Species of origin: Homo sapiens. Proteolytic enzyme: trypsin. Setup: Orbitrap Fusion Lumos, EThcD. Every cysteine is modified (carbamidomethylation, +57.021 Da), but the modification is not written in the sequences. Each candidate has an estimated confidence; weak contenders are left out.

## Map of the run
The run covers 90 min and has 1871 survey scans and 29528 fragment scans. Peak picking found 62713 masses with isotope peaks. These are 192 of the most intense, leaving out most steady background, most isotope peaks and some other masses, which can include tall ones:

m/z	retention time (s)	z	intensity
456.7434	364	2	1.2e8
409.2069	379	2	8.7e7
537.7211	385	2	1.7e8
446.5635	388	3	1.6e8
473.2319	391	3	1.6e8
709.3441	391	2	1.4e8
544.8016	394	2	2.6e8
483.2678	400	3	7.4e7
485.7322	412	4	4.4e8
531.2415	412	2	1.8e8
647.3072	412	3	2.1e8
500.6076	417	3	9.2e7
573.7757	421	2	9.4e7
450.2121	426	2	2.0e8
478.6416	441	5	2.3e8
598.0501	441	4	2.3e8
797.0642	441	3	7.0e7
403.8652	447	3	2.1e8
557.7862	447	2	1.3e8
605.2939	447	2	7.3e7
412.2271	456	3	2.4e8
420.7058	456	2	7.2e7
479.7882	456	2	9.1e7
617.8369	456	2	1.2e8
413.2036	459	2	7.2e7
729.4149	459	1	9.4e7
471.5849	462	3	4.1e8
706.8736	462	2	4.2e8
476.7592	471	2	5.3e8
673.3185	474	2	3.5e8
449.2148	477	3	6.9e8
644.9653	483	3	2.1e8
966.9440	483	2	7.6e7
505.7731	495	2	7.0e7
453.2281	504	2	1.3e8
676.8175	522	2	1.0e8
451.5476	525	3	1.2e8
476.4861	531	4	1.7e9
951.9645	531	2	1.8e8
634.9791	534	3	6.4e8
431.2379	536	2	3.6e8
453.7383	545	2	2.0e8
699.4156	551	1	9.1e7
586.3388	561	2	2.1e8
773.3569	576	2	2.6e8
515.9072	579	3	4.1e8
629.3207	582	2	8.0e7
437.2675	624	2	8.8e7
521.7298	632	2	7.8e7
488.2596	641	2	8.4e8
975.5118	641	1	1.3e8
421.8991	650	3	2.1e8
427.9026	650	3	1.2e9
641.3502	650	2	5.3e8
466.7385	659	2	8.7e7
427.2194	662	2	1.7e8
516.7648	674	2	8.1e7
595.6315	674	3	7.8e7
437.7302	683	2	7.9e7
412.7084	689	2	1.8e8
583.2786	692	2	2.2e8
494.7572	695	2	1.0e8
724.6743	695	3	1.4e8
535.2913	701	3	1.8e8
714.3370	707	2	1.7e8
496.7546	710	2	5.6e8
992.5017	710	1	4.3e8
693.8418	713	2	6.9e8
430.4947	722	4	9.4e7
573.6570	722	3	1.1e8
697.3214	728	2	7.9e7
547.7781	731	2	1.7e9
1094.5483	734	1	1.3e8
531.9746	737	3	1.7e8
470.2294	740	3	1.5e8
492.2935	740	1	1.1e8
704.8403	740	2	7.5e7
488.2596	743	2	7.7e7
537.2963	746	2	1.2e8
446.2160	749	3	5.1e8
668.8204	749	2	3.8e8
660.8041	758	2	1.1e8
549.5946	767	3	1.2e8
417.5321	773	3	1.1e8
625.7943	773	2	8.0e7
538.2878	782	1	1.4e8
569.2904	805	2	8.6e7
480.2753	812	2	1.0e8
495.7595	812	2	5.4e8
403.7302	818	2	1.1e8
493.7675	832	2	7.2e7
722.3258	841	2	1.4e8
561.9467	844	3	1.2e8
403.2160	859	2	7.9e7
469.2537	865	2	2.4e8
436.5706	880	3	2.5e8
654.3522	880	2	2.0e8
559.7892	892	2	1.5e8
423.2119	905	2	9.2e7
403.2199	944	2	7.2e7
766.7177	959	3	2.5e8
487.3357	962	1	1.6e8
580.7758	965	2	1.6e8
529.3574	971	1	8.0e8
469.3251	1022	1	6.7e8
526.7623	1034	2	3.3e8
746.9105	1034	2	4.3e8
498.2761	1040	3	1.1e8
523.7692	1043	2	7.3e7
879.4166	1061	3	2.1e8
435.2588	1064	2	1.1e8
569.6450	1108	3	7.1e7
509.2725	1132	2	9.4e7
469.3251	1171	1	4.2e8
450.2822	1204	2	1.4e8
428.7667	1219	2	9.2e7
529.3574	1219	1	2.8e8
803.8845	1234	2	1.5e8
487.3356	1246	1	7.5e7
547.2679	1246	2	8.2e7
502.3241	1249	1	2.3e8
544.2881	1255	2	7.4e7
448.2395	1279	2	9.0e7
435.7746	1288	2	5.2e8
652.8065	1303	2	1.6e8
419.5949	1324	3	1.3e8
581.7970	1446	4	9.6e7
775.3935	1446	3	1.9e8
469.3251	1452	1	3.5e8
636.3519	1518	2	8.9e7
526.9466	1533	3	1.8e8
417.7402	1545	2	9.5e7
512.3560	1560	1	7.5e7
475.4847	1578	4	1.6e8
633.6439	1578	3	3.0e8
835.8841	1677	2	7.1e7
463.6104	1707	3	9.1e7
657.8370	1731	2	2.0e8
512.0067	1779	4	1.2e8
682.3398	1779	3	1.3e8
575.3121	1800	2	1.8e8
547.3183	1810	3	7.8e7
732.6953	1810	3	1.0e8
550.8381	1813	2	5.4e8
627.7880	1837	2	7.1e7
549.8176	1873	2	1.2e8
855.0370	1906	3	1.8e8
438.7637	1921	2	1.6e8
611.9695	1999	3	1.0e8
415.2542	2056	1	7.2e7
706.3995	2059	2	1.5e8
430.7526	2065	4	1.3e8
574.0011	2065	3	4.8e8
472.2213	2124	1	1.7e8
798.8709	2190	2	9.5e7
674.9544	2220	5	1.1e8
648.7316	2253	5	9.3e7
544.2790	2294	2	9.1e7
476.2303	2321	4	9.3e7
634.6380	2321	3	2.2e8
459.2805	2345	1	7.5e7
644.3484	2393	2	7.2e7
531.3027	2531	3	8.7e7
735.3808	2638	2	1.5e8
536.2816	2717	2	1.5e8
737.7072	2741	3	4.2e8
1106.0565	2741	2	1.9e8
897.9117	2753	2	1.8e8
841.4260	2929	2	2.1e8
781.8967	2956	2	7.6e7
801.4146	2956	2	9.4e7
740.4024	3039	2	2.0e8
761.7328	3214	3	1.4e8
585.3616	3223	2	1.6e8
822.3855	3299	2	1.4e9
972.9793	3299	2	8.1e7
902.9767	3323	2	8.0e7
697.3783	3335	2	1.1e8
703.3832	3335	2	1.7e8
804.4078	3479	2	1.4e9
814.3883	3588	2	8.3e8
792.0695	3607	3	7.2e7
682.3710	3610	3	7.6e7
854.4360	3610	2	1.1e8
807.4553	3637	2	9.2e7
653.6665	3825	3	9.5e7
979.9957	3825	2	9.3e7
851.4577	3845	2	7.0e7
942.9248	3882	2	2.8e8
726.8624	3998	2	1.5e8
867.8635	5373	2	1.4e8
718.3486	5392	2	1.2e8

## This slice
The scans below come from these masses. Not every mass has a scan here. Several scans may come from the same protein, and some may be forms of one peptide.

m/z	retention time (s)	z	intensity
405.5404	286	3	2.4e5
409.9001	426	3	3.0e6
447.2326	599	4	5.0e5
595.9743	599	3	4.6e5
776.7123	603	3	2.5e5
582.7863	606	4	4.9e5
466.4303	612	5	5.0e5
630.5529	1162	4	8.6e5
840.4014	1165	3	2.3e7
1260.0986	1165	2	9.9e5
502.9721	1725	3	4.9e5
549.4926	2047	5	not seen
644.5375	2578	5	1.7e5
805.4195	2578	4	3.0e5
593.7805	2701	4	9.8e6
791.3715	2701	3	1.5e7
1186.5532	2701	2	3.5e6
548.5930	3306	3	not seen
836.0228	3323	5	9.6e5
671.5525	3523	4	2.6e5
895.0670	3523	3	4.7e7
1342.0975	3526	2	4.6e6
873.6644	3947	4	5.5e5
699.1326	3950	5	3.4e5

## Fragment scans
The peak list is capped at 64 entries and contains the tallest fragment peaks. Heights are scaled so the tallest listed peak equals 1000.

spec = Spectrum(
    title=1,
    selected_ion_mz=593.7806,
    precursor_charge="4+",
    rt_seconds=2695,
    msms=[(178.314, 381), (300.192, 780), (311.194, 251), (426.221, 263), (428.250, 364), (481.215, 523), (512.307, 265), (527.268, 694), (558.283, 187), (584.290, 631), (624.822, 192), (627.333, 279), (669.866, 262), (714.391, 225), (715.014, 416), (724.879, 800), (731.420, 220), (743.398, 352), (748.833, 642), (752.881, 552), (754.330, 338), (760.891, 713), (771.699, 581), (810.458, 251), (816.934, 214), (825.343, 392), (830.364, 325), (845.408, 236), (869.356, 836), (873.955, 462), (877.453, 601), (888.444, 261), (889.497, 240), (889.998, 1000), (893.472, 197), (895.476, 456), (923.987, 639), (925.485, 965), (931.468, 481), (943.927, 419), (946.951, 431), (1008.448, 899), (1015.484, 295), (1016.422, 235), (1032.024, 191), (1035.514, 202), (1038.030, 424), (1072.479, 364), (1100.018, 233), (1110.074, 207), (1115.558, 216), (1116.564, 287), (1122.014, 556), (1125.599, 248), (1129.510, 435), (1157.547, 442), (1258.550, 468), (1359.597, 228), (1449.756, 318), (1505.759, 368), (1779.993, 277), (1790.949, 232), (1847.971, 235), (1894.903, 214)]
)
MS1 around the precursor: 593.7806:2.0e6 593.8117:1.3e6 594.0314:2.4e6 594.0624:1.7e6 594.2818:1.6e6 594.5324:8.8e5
Sequence: NDPHLCDFIETHYLNEQVK
How sure: 99%
Source protein: Ferritin heavy chain (FTH1, P02794)
Annotation:
y7	893.472
y12++	760.891
y17+++	715.014
z6	714.391
z7	877.453
z9	1115.558
z9++	558.283
z12++	752.881
z15++	946.951
z16++	1015.484
c4	481.215
c6	754.330
c7	869.356
c8	1016.422
c9	1129.510
c10	1258.550
c11	1359.597
c12++	748.833
c13++	830.364
c15++	943.927
c16++	1008.448
c17++	1072.479
c18++	1122.014
z9+H	1116.564
z12+H	1505.759

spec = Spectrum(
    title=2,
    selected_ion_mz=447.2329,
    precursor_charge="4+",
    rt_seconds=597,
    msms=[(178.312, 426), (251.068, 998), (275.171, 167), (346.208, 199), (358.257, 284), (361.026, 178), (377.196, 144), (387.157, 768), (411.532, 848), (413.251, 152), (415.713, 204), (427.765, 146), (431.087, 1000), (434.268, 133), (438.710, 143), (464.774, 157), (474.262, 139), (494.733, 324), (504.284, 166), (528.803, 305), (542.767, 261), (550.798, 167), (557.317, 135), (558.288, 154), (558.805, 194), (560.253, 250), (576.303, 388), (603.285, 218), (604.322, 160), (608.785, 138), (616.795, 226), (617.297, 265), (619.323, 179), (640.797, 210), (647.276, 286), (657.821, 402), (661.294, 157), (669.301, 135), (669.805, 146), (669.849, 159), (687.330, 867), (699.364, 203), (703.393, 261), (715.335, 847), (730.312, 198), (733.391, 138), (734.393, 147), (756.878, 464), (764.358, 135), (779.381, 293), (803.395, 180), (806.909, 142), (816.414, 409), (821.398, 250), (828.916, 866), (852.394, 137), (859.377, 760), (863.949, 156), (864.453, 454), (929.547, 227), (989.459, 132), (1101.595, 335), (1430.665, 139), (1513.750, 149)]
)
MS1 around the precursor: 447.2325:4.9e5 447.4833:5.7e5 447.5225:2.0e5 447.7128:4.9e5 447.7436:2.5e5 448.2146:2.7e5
Sequence: KEADPEDGKPVMDKVK
How sure: 99%
Source protein: Calpastatin (CAST, P20810)
Annotation:
y10++	558.805
z3	358.257
z5	604.322
z6	703.393
z8++	464.774
z10++	550.798
z14++	756.878
z15++	821.398
c2	275.171
c3	346.208
c5	558.288
c6	687.330
c8	859.377
c10++	542.767
c12++	657.821
c13++	715.335
c14++	779.381
c15++	828.916
z8+H	929.547
z10+H	1101.595
z14+H	1513.750
b12-NH3++	640.797

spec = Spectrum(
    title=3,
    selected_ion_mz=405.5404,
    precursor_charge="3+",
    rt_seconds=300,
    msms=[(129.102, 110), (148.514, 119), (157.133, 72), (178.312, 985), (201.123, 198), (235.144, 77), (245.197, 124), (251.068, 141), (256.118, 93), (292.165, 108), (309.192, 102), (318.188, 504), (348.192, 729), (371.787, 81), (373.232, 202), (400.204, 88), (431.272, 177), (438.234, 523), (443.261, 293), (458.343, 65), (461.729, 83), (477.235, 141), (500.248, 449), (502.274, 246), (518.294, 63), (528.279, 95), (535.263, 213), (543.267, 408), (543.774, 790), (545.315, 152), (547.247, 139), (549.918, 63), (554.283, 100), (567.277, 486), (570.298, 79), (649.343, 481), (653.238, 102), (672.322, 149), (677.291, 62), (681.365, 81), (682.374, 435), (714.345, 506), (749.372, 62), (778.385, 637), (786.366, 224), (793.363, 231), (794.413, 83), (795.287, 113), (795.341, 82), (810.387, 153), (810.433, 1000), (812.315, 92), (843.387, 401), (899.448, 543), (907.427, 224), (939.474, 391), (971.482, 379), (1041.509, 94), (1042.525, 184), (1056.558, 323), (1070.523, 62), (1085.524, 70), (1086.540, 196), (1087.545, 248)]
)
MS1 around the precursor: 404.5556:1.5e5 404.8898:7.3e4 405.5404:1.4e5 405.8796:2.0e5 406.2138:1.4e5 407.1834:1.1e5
Sequence: YKEEFEKNK
How sure: 99%
Source protein: LIM and SH3 domain protein 1 (LASP1, Q14847)
Annotation:
y4	518.294
z3	373.232
z4	502.274
z5	649.343
z6	778.385
z7	907.427
b2	292.165
c2	309.192
c3	438.234
c4	567.277
c5	714.345
c6	843.387
c7	971.482
c8	1085.524
c8++	543.267
y1-H2O	129.102

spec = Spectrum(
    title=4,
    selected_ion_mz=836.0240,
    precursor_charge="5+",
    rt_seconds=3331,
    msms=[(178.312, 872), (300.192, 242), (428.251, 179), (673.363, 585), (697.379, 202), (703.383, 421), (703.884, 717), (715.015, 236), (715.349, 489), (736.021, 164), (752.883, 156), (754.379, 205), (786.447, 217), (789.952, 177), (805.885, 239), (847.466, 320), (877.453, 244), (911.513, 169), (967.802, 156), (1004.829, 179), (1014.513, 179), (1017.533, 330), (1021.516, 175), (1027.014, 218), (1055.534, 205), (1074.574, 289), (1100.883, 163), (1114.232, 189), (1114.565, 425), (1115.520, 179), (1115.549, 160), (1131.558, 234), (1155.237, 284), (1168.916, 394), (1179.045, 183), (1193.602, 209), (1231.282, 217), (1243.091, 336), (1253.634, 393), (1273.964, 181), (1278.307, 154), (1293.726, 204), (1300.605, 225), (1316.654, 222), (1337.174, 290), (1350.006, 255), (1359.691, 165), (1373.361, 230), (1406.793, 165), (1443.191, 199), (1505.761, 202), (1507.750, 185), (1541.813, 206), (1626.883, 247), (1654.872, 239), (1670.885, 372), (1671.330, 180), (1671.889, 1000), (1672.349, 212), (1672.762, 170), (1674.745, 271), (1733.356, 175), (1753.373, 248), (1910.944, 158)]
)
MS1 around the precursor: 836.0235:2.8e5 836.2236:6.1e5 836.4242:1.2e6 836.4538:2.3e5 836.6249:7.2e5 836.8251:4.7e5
Against scan 1, this peptide measures about 1803.99 Da heavier. Shared peaks include that scan's y17+++, z7 and z12++.
Sequence: NVNQSLLELHKLATDKNDPHLCDFIETHYLNEQVK
How sure: 99%
Source protein: Ferritin heavy chain (FTH1, P02794)
Annotation:
y17+++	715.015
z7	877.453
z8	1014.513
z12++	752.883
z25+++	1004.829
z29+++	1168.916
z32+++	1278.307
b18++	1017.533
c6	673.363
c7	786.447
c11	1293.726
c14++	789.952
c15++	847.466
c16++	911.513
c19++	1074.574
c23++	1337.174
c26+++	1021.516
c28+++	1100.883
c29+++	1155.237
c32+++	1273.964
c33+++	1316.654
z12+H	1505.761
y17+++ isotope	715.349

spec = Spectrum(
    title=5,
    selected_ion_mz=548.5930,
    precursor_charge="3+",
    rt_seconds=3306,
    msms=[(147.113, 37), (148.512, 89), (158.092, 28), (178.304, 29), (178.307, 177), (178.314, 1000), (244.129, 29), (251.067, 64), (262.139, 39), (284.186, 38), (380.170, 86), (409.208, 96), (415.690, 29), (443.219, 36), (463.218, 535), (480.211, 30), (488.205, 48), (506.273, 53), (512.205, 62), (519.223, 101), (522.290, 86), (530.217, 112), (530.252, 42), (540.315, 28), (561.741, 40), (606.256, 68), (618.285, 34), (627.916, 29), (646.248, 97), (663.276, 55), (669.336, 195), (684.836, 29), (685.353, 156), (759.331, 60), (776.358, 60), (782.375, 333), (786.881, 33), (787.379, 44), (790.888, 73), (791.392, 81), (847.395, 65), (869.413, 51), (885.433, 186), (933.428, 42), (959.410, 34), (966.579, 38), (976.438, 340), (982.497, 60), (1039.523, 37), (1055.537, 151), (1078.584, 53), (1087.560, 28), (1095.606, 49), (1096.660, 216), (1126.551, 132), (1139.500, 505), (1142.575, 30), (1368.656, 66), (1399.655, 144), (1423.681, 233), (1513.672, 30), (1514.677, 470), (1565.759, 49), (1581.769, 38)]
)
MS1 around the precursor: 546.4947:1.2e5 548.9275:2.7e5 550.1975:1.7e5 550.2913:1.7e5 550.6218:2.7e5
Sequence: M[+15.9949]GAPESGLAEYLFDK
How sure: 99%
Source protein: Ferritin heavy chain (FTH1, P02794)
Annotation:
y1	147.113
y2	262.139
y3	409.208
y4	522.290
y5	685.353
y7	885.433
y7++	443.219
y9	1055.537
y10	1142.575
y12	1368.656
y12++	684.836
z4	506.273
z5	669.336
z7	869.413
z8	982.497
z9	1039.523
z10	1126.551
z13	1423.681
b7	646.248
b8	759.331
b10	959.410
c5	519.223
c6	606.256
c7	663.276
c8	776.358
c9	847.395
c10	976.438
c11	1139.500
c13	1399.655
c14	1514.677
y2-H2O	244.129
c14-H	1513.672

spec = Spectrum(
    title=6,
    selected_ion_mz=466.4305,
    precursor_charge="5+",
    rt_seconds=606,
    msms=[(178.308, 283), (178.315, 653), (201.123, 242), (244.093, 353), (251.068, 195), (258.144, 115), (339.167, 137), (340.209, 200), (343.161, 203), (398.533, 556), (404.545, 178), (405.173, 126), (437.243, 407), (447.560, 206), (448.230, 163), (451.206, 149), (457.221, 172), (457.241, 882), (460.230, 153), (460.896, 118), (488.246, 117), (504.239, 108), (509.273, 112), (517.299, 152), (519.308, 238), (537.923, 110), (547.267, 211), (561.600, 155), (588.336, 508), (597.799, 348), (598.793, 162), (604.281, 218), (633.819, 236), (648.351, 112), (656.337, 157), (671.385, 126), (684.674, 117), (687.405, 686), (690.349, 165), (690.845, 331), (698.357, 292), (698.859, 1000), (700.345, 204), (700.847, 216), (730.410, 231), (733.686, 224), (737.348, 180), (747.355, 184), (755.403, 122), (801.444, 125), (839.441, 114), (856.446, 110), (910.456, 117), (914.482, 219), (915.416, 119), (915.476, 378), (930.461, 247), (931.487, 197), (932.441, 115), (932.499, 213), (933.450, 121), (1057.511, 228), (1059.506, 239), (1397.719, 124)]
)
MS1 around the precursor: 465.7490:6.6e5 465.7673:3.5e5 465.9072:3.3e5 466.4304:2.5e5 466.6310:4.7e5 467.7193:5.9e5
Sequence: YFLHQSHEEREHAEKLM[+15.9949]K
How sure: 90%
Source protein: Ferritin heavy chain (FTH1, P02794)
Annotation:
y13+++	547.267
z4	519.308
z5	648.351
z7	856.446
z11++	700.345
b7++	457.221
c7	930.461
c8	1059.506
c11++	737.348
c14+++	604.281
c16+++	684.674
c17+++	733.686
z11++ isotope	700.847

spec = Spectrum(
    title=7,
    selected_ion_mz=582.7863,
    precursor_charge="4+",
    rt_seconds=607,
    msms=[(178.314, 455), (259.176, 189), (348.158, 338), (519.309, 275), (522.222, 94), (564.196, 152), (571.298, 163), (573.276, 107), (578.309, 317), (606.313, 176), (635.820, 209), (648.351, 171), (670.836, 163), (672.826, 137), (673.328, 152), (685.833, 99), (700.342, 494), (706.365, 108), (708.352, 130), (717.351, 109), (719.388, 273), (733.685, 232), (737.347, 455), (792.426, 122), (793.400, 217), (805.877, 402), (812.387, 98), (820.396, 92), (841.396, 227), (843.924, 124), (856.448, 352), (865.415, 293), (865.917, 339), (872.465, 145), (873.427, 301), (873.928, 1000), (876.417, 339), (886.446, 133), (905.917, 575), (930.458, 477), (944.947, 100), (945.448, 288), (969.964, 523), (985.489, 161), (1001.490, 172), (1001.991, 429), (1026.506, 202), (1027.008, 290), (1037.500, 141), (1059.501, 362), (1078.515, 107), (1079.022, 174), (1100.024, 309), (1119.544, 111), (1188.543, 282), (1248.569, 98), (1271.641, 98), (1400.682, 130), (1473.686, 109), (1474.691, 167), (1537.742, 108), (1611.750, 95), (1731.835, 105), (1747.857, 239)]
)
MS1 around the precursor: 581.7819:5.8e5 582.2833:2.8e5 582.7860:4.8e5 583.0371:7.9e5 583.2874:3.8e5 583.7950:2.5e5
Same neutral mass as scan 6, in a different charge state and at about the same time. The peaks in common include scan 6's c7, c8, c11++, c17+++, z4, z5, z7 and z11++.
Sequence: YFLHQSHEEREHAEKLM[+15.9949]K
How sure: 99%
Source protein: Ferritin heavy chain (FTH1, P02794)
Annotation:
y7	872.465
y11++	708.352
y13++	820.396
y16+++	673.328
z4	519.309
z5	648.351
z6	719.388
z7	856.448
z8	985.489
z9++	571.298
z10++	635.820
z11++	700.342
z13++	812.387
z14++	876.417
z15++	944.947
c4	578.309
c5	706.365
c6	793.400
c7	930.458
c8	1059.501
c9	1188.543
c10++	672.826
c11	1473.686
c11++	737.347
c12++	805.877
c13++	841.396
c14++	905.917
c15++	969.964
c16++	1026.506
c17++	1100.024
c17+++	733.685
z10+H	1271.641
z11+H	1400.682
z12+H	1537.742
c16++ isotope	1027.008
c11 isotope	1474.691

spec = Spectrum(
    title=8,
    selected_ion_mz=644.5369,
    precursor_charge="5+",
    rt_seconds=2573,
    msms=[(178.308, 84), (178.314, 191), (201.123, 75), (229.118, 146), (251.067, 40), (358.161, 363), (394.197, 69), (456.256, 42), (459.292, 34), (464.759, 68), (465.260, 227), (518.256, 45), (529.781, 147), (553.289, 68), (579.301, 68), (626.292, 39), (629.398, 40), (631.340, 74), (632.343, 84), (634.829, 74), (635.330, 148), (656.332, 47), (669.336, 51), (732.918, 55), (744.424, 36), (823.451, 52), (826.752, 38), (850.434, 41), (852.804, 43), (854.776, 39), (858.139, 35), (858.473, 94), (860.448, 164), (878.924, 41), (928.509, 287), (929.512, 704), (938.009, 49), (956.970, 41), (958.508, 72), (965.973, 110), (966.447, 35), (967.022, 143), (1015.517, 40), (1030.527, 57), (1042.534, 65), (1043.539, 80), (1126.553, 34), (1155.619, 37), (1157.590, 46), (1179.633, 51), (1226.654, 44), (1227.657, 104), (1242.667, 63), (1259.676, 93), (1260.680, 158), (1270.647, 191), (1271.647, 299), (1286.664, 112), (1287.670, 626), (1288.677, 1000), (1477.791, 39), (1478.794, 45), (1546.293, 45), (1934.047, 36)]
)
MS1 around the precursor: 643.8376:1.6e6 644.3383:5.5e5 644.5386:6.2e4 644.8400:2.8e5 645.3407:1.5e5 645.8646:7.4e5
Sequence: AIKELGDHVTNLRKM[+15.9949]GAPESGLAEYLFDK
How sure: 90%
Source protein: Ferritin heavy chain (FTH1, P02794)
Annotation:
z5	669.336
z10	1126.553
c4	459.292
c6	629.398
c7	744.424
c13++	732.918
c28+++	1030.527
z3+H	394.197

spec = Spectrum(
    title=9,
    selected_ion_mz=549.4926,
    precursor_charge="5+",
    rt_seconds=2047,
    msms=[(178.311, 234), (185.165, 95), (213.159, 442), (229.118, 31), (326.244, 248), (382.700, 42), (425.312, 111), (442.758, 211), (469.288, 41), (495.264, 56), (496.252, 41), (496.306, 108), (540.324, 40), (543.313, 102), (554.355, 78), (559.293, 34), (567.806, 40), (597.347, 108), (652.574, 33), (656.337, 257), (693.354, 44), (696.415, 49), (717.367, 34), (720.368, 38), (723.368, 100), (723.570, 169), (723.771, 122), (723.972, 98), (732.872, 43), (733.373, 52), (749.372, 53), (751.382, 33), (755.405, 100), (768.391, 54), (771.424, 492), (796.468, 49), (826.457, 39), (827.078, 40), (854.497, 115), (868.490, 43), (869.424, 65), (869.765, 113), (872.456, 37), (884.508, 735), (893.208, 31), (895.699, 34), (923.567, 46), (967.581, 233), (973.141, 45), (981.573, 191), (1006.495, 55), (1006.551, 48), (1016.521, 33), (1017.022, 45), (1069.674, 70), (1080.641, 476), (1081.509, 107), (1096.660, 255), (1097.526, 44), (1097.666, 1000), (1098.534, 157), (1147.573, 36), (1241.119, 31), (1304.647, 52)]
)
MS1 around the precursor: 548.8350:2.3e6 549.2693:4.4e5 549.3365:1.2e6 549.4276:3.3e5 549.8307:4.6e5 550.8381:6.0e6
Sequence: TKPQDMISAGGESVAGITAISGKPGDKK
How sure: 60%
Competing matches: another sequence or form (40%)
Source protein: Calpastatin (CAST, P20810), if the peptide is right
Annotation:
z11++	543.313
c9++	495.264
c21++	1016.521
c21++ isotope	1017.022

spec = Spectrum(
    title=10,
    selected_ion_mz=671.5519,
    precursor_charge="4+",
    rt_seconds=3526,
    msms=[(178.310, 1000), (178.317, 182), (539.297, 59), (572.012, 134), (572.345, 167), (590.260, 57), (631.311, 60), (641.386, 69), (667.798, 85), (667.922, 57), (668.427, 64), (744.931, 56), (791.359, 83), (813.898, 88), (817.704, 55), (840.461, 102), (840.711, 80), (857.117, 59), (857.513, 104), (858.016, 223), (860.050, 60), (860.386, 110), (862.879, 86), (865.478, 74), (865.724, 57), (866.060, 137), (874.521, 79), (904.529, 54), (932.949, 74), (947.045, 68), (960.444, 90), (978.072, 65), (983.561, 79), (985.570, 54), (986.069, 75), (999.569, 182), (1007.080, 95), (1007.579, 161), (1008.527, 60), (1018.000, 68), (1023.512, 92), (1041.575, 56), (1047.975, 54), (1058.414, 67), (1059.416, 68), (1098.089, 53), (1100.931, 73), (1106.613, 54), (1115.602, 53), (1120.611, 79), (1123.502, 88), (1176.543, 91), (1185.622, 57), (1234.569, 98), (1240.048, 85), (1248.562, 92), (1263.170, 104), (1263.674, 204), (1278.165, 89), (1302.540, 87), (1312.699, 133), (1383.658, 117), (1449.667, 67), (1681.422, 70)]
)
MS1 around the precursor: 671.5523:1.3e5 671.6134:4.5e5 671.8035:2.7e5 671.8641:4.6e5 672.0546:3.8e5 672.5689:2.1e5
Sequence: MGAPESGLAEYLFDKHTLGDSDNES
How sure: 90%
Source protein: Ferritin heavy chain (FTH1, P02794)
Annotation:
z10	1058.414
z15++	862.879
z19++	1047.975
z23++	1240.048
b24+++	860.050
c6	590.260
c10	960.444
c11	1123.502
c13	1383.658
c15++	813.898
c17++	932.949
c19++	1018.000
c22++	1176.543
c24+++	865.724
z10+H	1059.416
z12+H	1302.540
b24+++ isotope	860.386
c24+++ isotope	866.060

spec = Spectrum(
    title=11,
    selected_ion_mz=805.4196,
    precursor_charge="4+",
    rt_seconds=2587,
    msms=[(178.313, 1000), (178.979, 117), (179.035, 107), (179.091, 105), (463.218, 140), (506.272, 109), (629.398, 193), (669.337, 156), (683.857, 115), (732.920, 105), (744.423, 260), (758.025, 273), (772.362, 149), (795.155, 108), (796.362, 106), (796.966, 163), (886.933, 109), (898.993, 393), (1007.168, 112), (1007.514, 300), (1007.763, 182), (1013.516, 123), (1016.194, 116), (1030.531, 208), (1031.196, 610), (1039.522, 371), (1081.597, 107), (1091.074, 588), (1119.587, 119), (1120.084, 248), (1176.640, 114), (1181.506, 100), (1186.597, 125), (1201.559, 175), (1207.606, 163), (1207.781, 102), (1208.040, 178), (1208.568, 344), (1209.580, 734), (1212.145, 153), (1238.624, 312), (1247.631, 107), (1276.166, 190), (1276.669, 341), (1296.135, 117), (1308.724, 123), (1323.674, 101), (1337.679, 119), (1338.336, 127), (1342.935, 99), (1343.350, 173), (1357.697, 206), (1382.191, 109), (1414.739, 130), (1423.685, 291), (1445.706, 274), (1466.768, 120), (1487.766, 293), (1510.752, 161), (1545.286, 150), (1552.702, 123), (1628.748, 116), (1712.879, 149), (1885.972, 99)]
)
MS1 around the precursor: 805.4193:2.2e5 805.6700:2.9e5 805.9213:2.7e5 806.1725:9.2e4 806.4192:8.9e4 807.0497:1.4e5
The same neutral mass as scan 8, at another charge and at about the same time. The peaks in common include scan 8's c6, c7, c13++, c28+++ and z5.
Sequence: AIKELGDHVTNLRKM[+15.9949]GAPESGLAEYLFDK
How sure: 99%
Source protein: Ferritin heavy chain (FTH1, P02794)
Annotation:
z4	506.272
z5	669.337
z9	1039.522
z13	1423.685
z22++	1238.624
z23++	1296.135
z26++	1445.706
c6	629.398
c7	744.423
c10	1081.597
c12	1308.724
c13++	732.920
c14++	796.966
c16++	898.993
c20++	1091.074
c21++	1119.587
c24++	1276.166
c25++	1357.697
c27++	1487.766
c28++	1545.286
c28+++	1030.531
z15+H	1628.748
c21++ isotope	1120.084
c24++ isotope	1276.669

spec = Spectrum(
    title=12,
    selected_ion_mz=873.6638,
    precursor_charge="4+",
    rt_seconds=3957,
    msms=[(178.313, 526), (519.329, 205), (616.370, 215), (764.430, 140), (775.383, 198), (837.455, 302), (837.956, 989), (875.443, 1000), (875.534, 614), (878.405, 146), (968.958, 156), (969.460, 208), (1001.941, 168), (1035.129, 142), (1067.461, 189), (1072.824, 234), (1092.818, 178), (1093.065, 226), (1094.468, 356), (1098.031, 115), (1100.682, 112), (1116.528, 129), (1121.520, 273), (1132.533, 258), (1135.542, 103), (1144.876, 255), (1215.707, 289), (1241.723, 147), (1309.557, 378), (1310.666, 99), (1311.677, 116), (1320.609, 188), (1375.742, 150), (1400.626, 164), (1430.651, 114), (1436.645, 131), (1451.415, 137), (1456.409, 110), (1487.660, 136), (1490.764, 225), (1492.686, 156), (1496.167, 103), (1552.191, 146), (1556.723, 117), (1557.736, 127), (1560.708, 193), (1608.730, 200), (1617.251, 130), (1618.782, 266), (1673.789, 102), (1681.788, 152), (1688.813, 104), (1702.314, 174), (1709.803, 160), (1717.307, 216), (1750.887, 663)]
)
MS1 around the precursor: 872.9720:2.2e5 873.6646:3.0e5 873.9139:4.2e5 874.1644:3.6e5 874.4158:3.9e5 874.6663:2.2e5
Sequence: IFLQDIKKPDCDDW[+15.9949]ESGLNAMECALHLEK
How sure: 75%
Competing matches: IFLQDIKKPDCDDWESGLNAM[+15.9949]ECALHLEK (15%)
Source protein: Ferritin heavy chain (FTH1, P02794)
Annotation for the first candidate:
y18++	1067.461
z14	1556.723
z17++	1001.941
z22++	1309.557
z25++	1487.660
b26++	1552.191
b26+++	1035.129
b27++	1608.730
b27+++	1072.824
c4	519.329
c7	875.534
c9	1100.682
c10	1215.707
c11	1375.742
c12	1490.764
c15++	968.958
c26++	1560.708
c27++	1617.251
c28++	1681.788
c28+++	1121.520
z14+H	1557.736
c15++ isotope	969.460

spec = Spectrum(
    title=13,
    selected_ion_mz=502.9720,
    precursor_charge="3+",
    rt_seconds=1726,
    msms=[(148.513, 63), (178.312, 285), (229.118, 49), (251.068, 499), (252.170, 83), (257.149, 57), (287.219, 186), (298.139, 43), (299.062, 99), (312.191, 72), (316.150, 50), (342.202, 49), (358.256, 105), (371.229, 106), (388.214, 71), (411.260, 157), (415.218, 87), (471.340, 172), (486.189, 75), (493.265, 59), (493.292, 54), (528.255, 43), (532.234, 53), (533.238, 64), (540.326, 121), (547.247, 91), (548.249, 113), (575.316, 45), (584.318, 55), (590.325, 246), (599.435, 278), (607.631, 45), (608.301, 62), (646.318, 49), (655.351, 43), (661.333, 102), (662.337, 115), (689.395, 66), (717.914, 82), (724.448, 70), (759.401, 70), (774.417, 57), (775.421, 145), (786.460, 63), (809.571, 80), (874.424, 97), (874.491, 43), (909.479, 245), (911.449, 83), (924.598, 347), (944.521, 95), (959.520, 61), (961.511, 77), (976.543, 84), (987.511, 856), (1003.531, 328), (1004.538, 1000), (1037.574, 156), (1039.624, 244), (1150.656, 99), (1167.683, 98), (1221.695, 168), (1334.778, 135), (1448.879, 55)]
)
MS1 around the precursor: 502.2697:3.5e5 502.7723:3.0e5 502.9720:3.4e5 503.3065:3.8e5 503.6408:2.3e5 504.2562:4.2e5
Sequence: RLAIKLPDDQIPK
How sure: 99%
Source protein: ATP-dependent 6-phosphofructokinase, platelet type (PFKP, Q01813)
Annotation:
z5	584.318
z8	909.479
z9	1037.574
z11	1221.695
z12	1334.778
b10	1150.656
c2	287.219
c3	358.256
c4	471.340
c5	599.435
c7	809.571
c8	924.598
c9	1039.624
c10	1167.683

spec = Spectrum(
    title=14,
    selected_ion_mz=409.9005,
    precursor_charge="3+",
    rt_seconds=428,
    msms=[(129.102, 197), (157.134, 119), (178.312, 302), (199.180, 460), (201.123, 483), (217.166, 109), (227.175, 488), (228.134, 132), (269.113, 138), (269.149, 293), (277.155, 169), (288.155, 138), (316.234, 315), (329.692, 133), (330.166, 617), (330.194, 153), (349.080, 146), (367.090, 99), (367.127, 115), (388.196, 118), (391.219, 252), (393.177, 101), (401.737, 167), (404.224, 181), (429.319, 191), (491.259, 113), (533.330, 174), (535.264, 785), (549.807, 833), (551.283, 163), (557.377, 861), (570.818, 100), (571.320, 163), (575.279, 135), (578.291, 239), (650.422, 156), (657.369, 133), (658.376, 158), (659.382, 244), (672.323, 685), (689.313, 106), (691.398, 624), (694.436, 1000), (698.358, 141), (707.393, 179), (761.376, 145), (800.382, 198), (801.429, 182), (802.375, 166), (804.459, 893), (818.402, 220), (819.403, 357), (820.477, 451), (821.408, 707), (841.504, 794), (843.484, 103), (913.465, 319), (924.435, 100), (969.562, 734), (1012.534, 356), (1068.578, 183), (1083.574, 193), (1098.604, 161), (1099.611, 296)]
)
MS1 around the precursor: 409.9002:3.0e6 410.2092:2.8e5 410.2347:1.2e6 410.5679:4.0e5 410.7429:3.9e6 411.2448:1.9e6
Sequence: KAVIQHFQEK
How sure: 99%
Source protein: Amyloid-beta precursor protein (APP, P05067)
Annotation:
y4	551.283
z3	388.196
z4	535.264
z5	672.323
z6	800.382
z7	913.465
z8	1012.534
z9	1083.574
c2	217.166
c3	316.234
c4	429.319
c5	557.377
c6	694.436
c7	841.504
c8	969.562
c9	1098.604
c9++	549.807
y1-H2O	129.102
p-NH3+++	404.224

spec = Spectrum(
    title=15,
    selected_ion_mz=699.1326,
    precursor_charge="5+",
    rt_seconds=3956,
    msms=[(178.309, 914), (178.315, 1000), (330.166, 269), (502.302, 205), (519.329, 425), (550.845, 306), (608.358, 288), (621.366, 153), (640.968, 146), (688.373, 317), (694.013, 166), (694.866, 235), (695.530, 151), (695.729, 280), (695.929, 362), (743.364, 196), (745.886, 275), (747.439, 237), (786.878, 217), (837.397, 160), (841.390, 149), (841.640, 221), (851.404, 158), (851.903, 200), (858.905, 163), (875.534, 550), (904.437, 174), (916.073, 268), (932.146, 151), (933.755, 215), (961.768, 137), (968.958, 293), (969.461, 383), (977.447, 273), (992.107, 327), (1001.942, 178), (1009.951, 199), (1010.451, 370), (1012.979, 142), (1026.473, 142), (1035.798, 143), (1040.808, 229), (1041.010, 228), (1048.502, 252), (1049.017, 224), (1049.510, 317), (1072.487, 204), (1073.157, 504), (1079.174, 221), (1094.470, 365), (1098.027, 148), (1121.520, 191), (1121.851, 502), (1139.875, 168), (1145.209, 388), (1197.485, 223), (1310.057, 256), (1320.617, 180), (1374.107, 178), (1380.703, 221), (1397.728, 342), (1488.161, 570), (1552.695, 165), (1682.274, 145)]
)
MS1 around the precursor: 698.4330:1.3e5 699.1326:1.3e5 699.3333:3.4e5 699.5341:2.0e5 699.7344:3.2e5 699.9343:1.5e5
Sequence: IFLQDIKKPDCDDW[+15.9949]ESGLNAMECALHLEK
How sure: 99%
Source protein: Ferritin heavy chain (FTH1, P02794)
Annotation:
y13++	743.364
y14++	786.878
y15++	851.404
y17++	1009.951
z17++	1001.942
z23+++	916.073
z25+++	992.107
z27+++	1072.487
b4	502.302
c4	519.329
c6	747.439
c7	875.534
c9++	550.845
c10++	608.358
c11++	688.373
c12++	745.886
c14++	904.437
c15++	968.958
c21+++	837.397
c23+++	933.755
c26+++	1040.808
c28+++	1121.520
y5-H2O	621.366
p-H2O^5	695.530
p-NH3^5	695.729
p-NH3^5 isotope	695.929
y15++ isotope	851.903
c15++ isotope	969.461
y17++ isotope	1010.451
c28+++ isotope	1121.851

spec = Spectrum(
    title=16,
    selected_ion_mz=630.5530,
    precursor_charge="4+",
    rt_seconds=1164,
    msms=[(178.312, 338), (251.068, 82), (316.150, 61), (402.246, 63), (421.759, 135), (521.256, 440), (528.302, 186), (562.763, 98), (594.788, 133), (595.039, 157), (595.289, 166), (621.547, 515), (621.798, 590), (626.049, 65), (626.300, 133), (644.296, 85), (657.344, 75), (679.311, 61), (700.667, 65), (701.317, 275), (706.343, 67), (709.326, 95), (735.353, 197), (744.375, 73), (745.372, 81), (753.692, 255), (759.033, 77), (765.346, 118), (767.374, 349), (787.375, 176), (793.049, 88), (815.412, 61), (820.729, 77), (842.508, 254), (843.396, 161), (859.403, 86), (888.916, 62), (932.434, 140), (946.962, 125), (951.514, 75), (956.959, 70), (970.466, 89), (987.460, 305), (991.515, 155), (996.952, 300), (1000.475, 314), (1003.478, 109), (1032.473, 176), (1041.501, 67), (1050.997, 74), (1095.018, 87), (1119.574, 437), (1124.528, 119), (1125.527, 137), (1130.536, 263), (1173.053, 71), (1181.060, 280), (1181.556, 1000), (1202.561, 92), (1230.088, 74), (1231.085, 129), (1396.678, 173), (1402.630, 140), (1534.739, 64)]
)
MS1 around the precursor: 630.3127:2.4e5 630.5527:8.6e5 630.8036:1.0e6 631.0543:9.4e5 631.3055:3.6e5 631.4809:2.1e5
Sequence: [+42.0106]-TTASTSQVRQNYHQDSEAAINR
How sure: 99%
Source protein: Ferritin heavy chain (FTH1, P02794)
Annotation:
y3	402.246
y9	1003.478
y12++	709.326
y18+++	706.343
y19+++	735.353
y20+++	759.033
y21++++	594.788
z5	528.302
z6	657.344
z7	744.375
z8	859.403
z9	987.460
z10	1124.528
z10++	562.763
z11++	644.296
z12++	701.317
z13++	765.346
z14++	843.396
z16++	956.959
z17++	1000.475
z18++	1050.997
z20+++	753.692
z21+++	787.375
b3	316.150
c5	521.256
c9	991.515
c10	1119.574
c12	1396.678
c13++	767.374
c15++	888.916
c16++	932.434
c17++	996.952
c18++	1032.473
c21++	1181.556
z10+H	1125.527
z12+H	1402.630
p-H2O++++	626.049
p-NH3++++	626.300
y21++++ isotope	595.039
y21++++ 2nd isotope	595.289

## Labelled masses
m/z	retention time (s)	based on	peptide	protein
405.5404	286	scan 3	YKEEFEKNK	LASP1
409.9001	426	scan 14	KAVIQHFQEK	APP
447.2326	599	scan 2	KEADPEDGKPVMDKVK	CAST
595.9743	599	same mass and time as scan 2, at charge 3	KEADPEDGKPVMDKVK	CAST
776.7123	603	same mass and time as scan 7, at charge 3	YFLHQSHEEREHAEKLM[+15.9949]K	FTH1
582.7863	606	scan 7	YFLHQSHEEREHAEKLM[+15.9949]K	FTH1
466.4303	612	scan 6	YFLHQSHEEREHAEKLM[+15.9949]K	FTH1
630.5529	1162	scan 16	[+42.0106]-TTASTSQVRQNYHQDSEAAINR	FTH1
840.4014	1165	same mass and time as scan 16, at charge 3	[+42.0106]-TTASTSQVRQNYHQDSEAAINR	FTH1
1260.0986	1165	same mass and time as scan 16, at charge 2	[+42.0106]-TTASTSQVRQNYHQDSEAAINR	FTH1
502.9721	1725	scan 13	RLAIKLPDDQIPK	PFKP
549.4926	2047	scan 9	TKPQDMISAGGESVAGITAISGKPGDKK (uncertain)	CAST, if the peptide is right
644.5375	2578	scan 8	AIKELGDHVTNLRKM[+15.9949]GAPESGLAEYLFDK	FTH1
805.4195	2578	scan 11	AIKELGDHVTNLRKM[+15.9949]GAPESGLAEYLFDK	FTH1
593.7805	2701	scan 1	NDPHLCDFIETHYLNEQVK	FTH1
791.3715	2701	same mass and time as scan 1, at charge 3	NDPHLCDFIETHYLNEQVK	FTH1
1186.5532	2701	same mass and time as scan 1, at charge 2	NDPHLCDFIETHYLNEQVK	FTH1
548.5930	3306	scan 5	M[+15.9949]GAPESGLAEYLFDK	FTH1
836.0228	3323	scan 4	NVNQSLLELHKLATDKNDPHLCDFIETHYLNEQVK	FTH1
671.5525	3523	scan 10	MGAPESGLAEYLFDKHTLGDSDNES	FTH1
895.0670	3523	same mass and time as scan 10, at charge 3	MGAPESGLAEYLFDKHTLGDSDNES	FTH1
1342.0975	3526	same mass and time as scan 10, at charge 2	MGAPESGLAEYLFDKHTLGDSDNES	FTH1
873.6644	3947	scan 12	IFLQDIKKPDCDDW[+15.9949]ESGLNAMECALHLEK (site uncertain)	FTH1
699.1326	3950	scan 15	IFLQDIKKPDCDDW[+15.9949]ESGLNAMECALHLEK	FTH1

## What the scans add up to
- Scans 1, 4, 5, 6, 7, 8, 10, 11, 12, 15 and 16: 8 peptides of Ferritin heavy chain (FTH1, P02794). These scans cover residues 2-23, 55-72 and 81-183 of its 183 residues.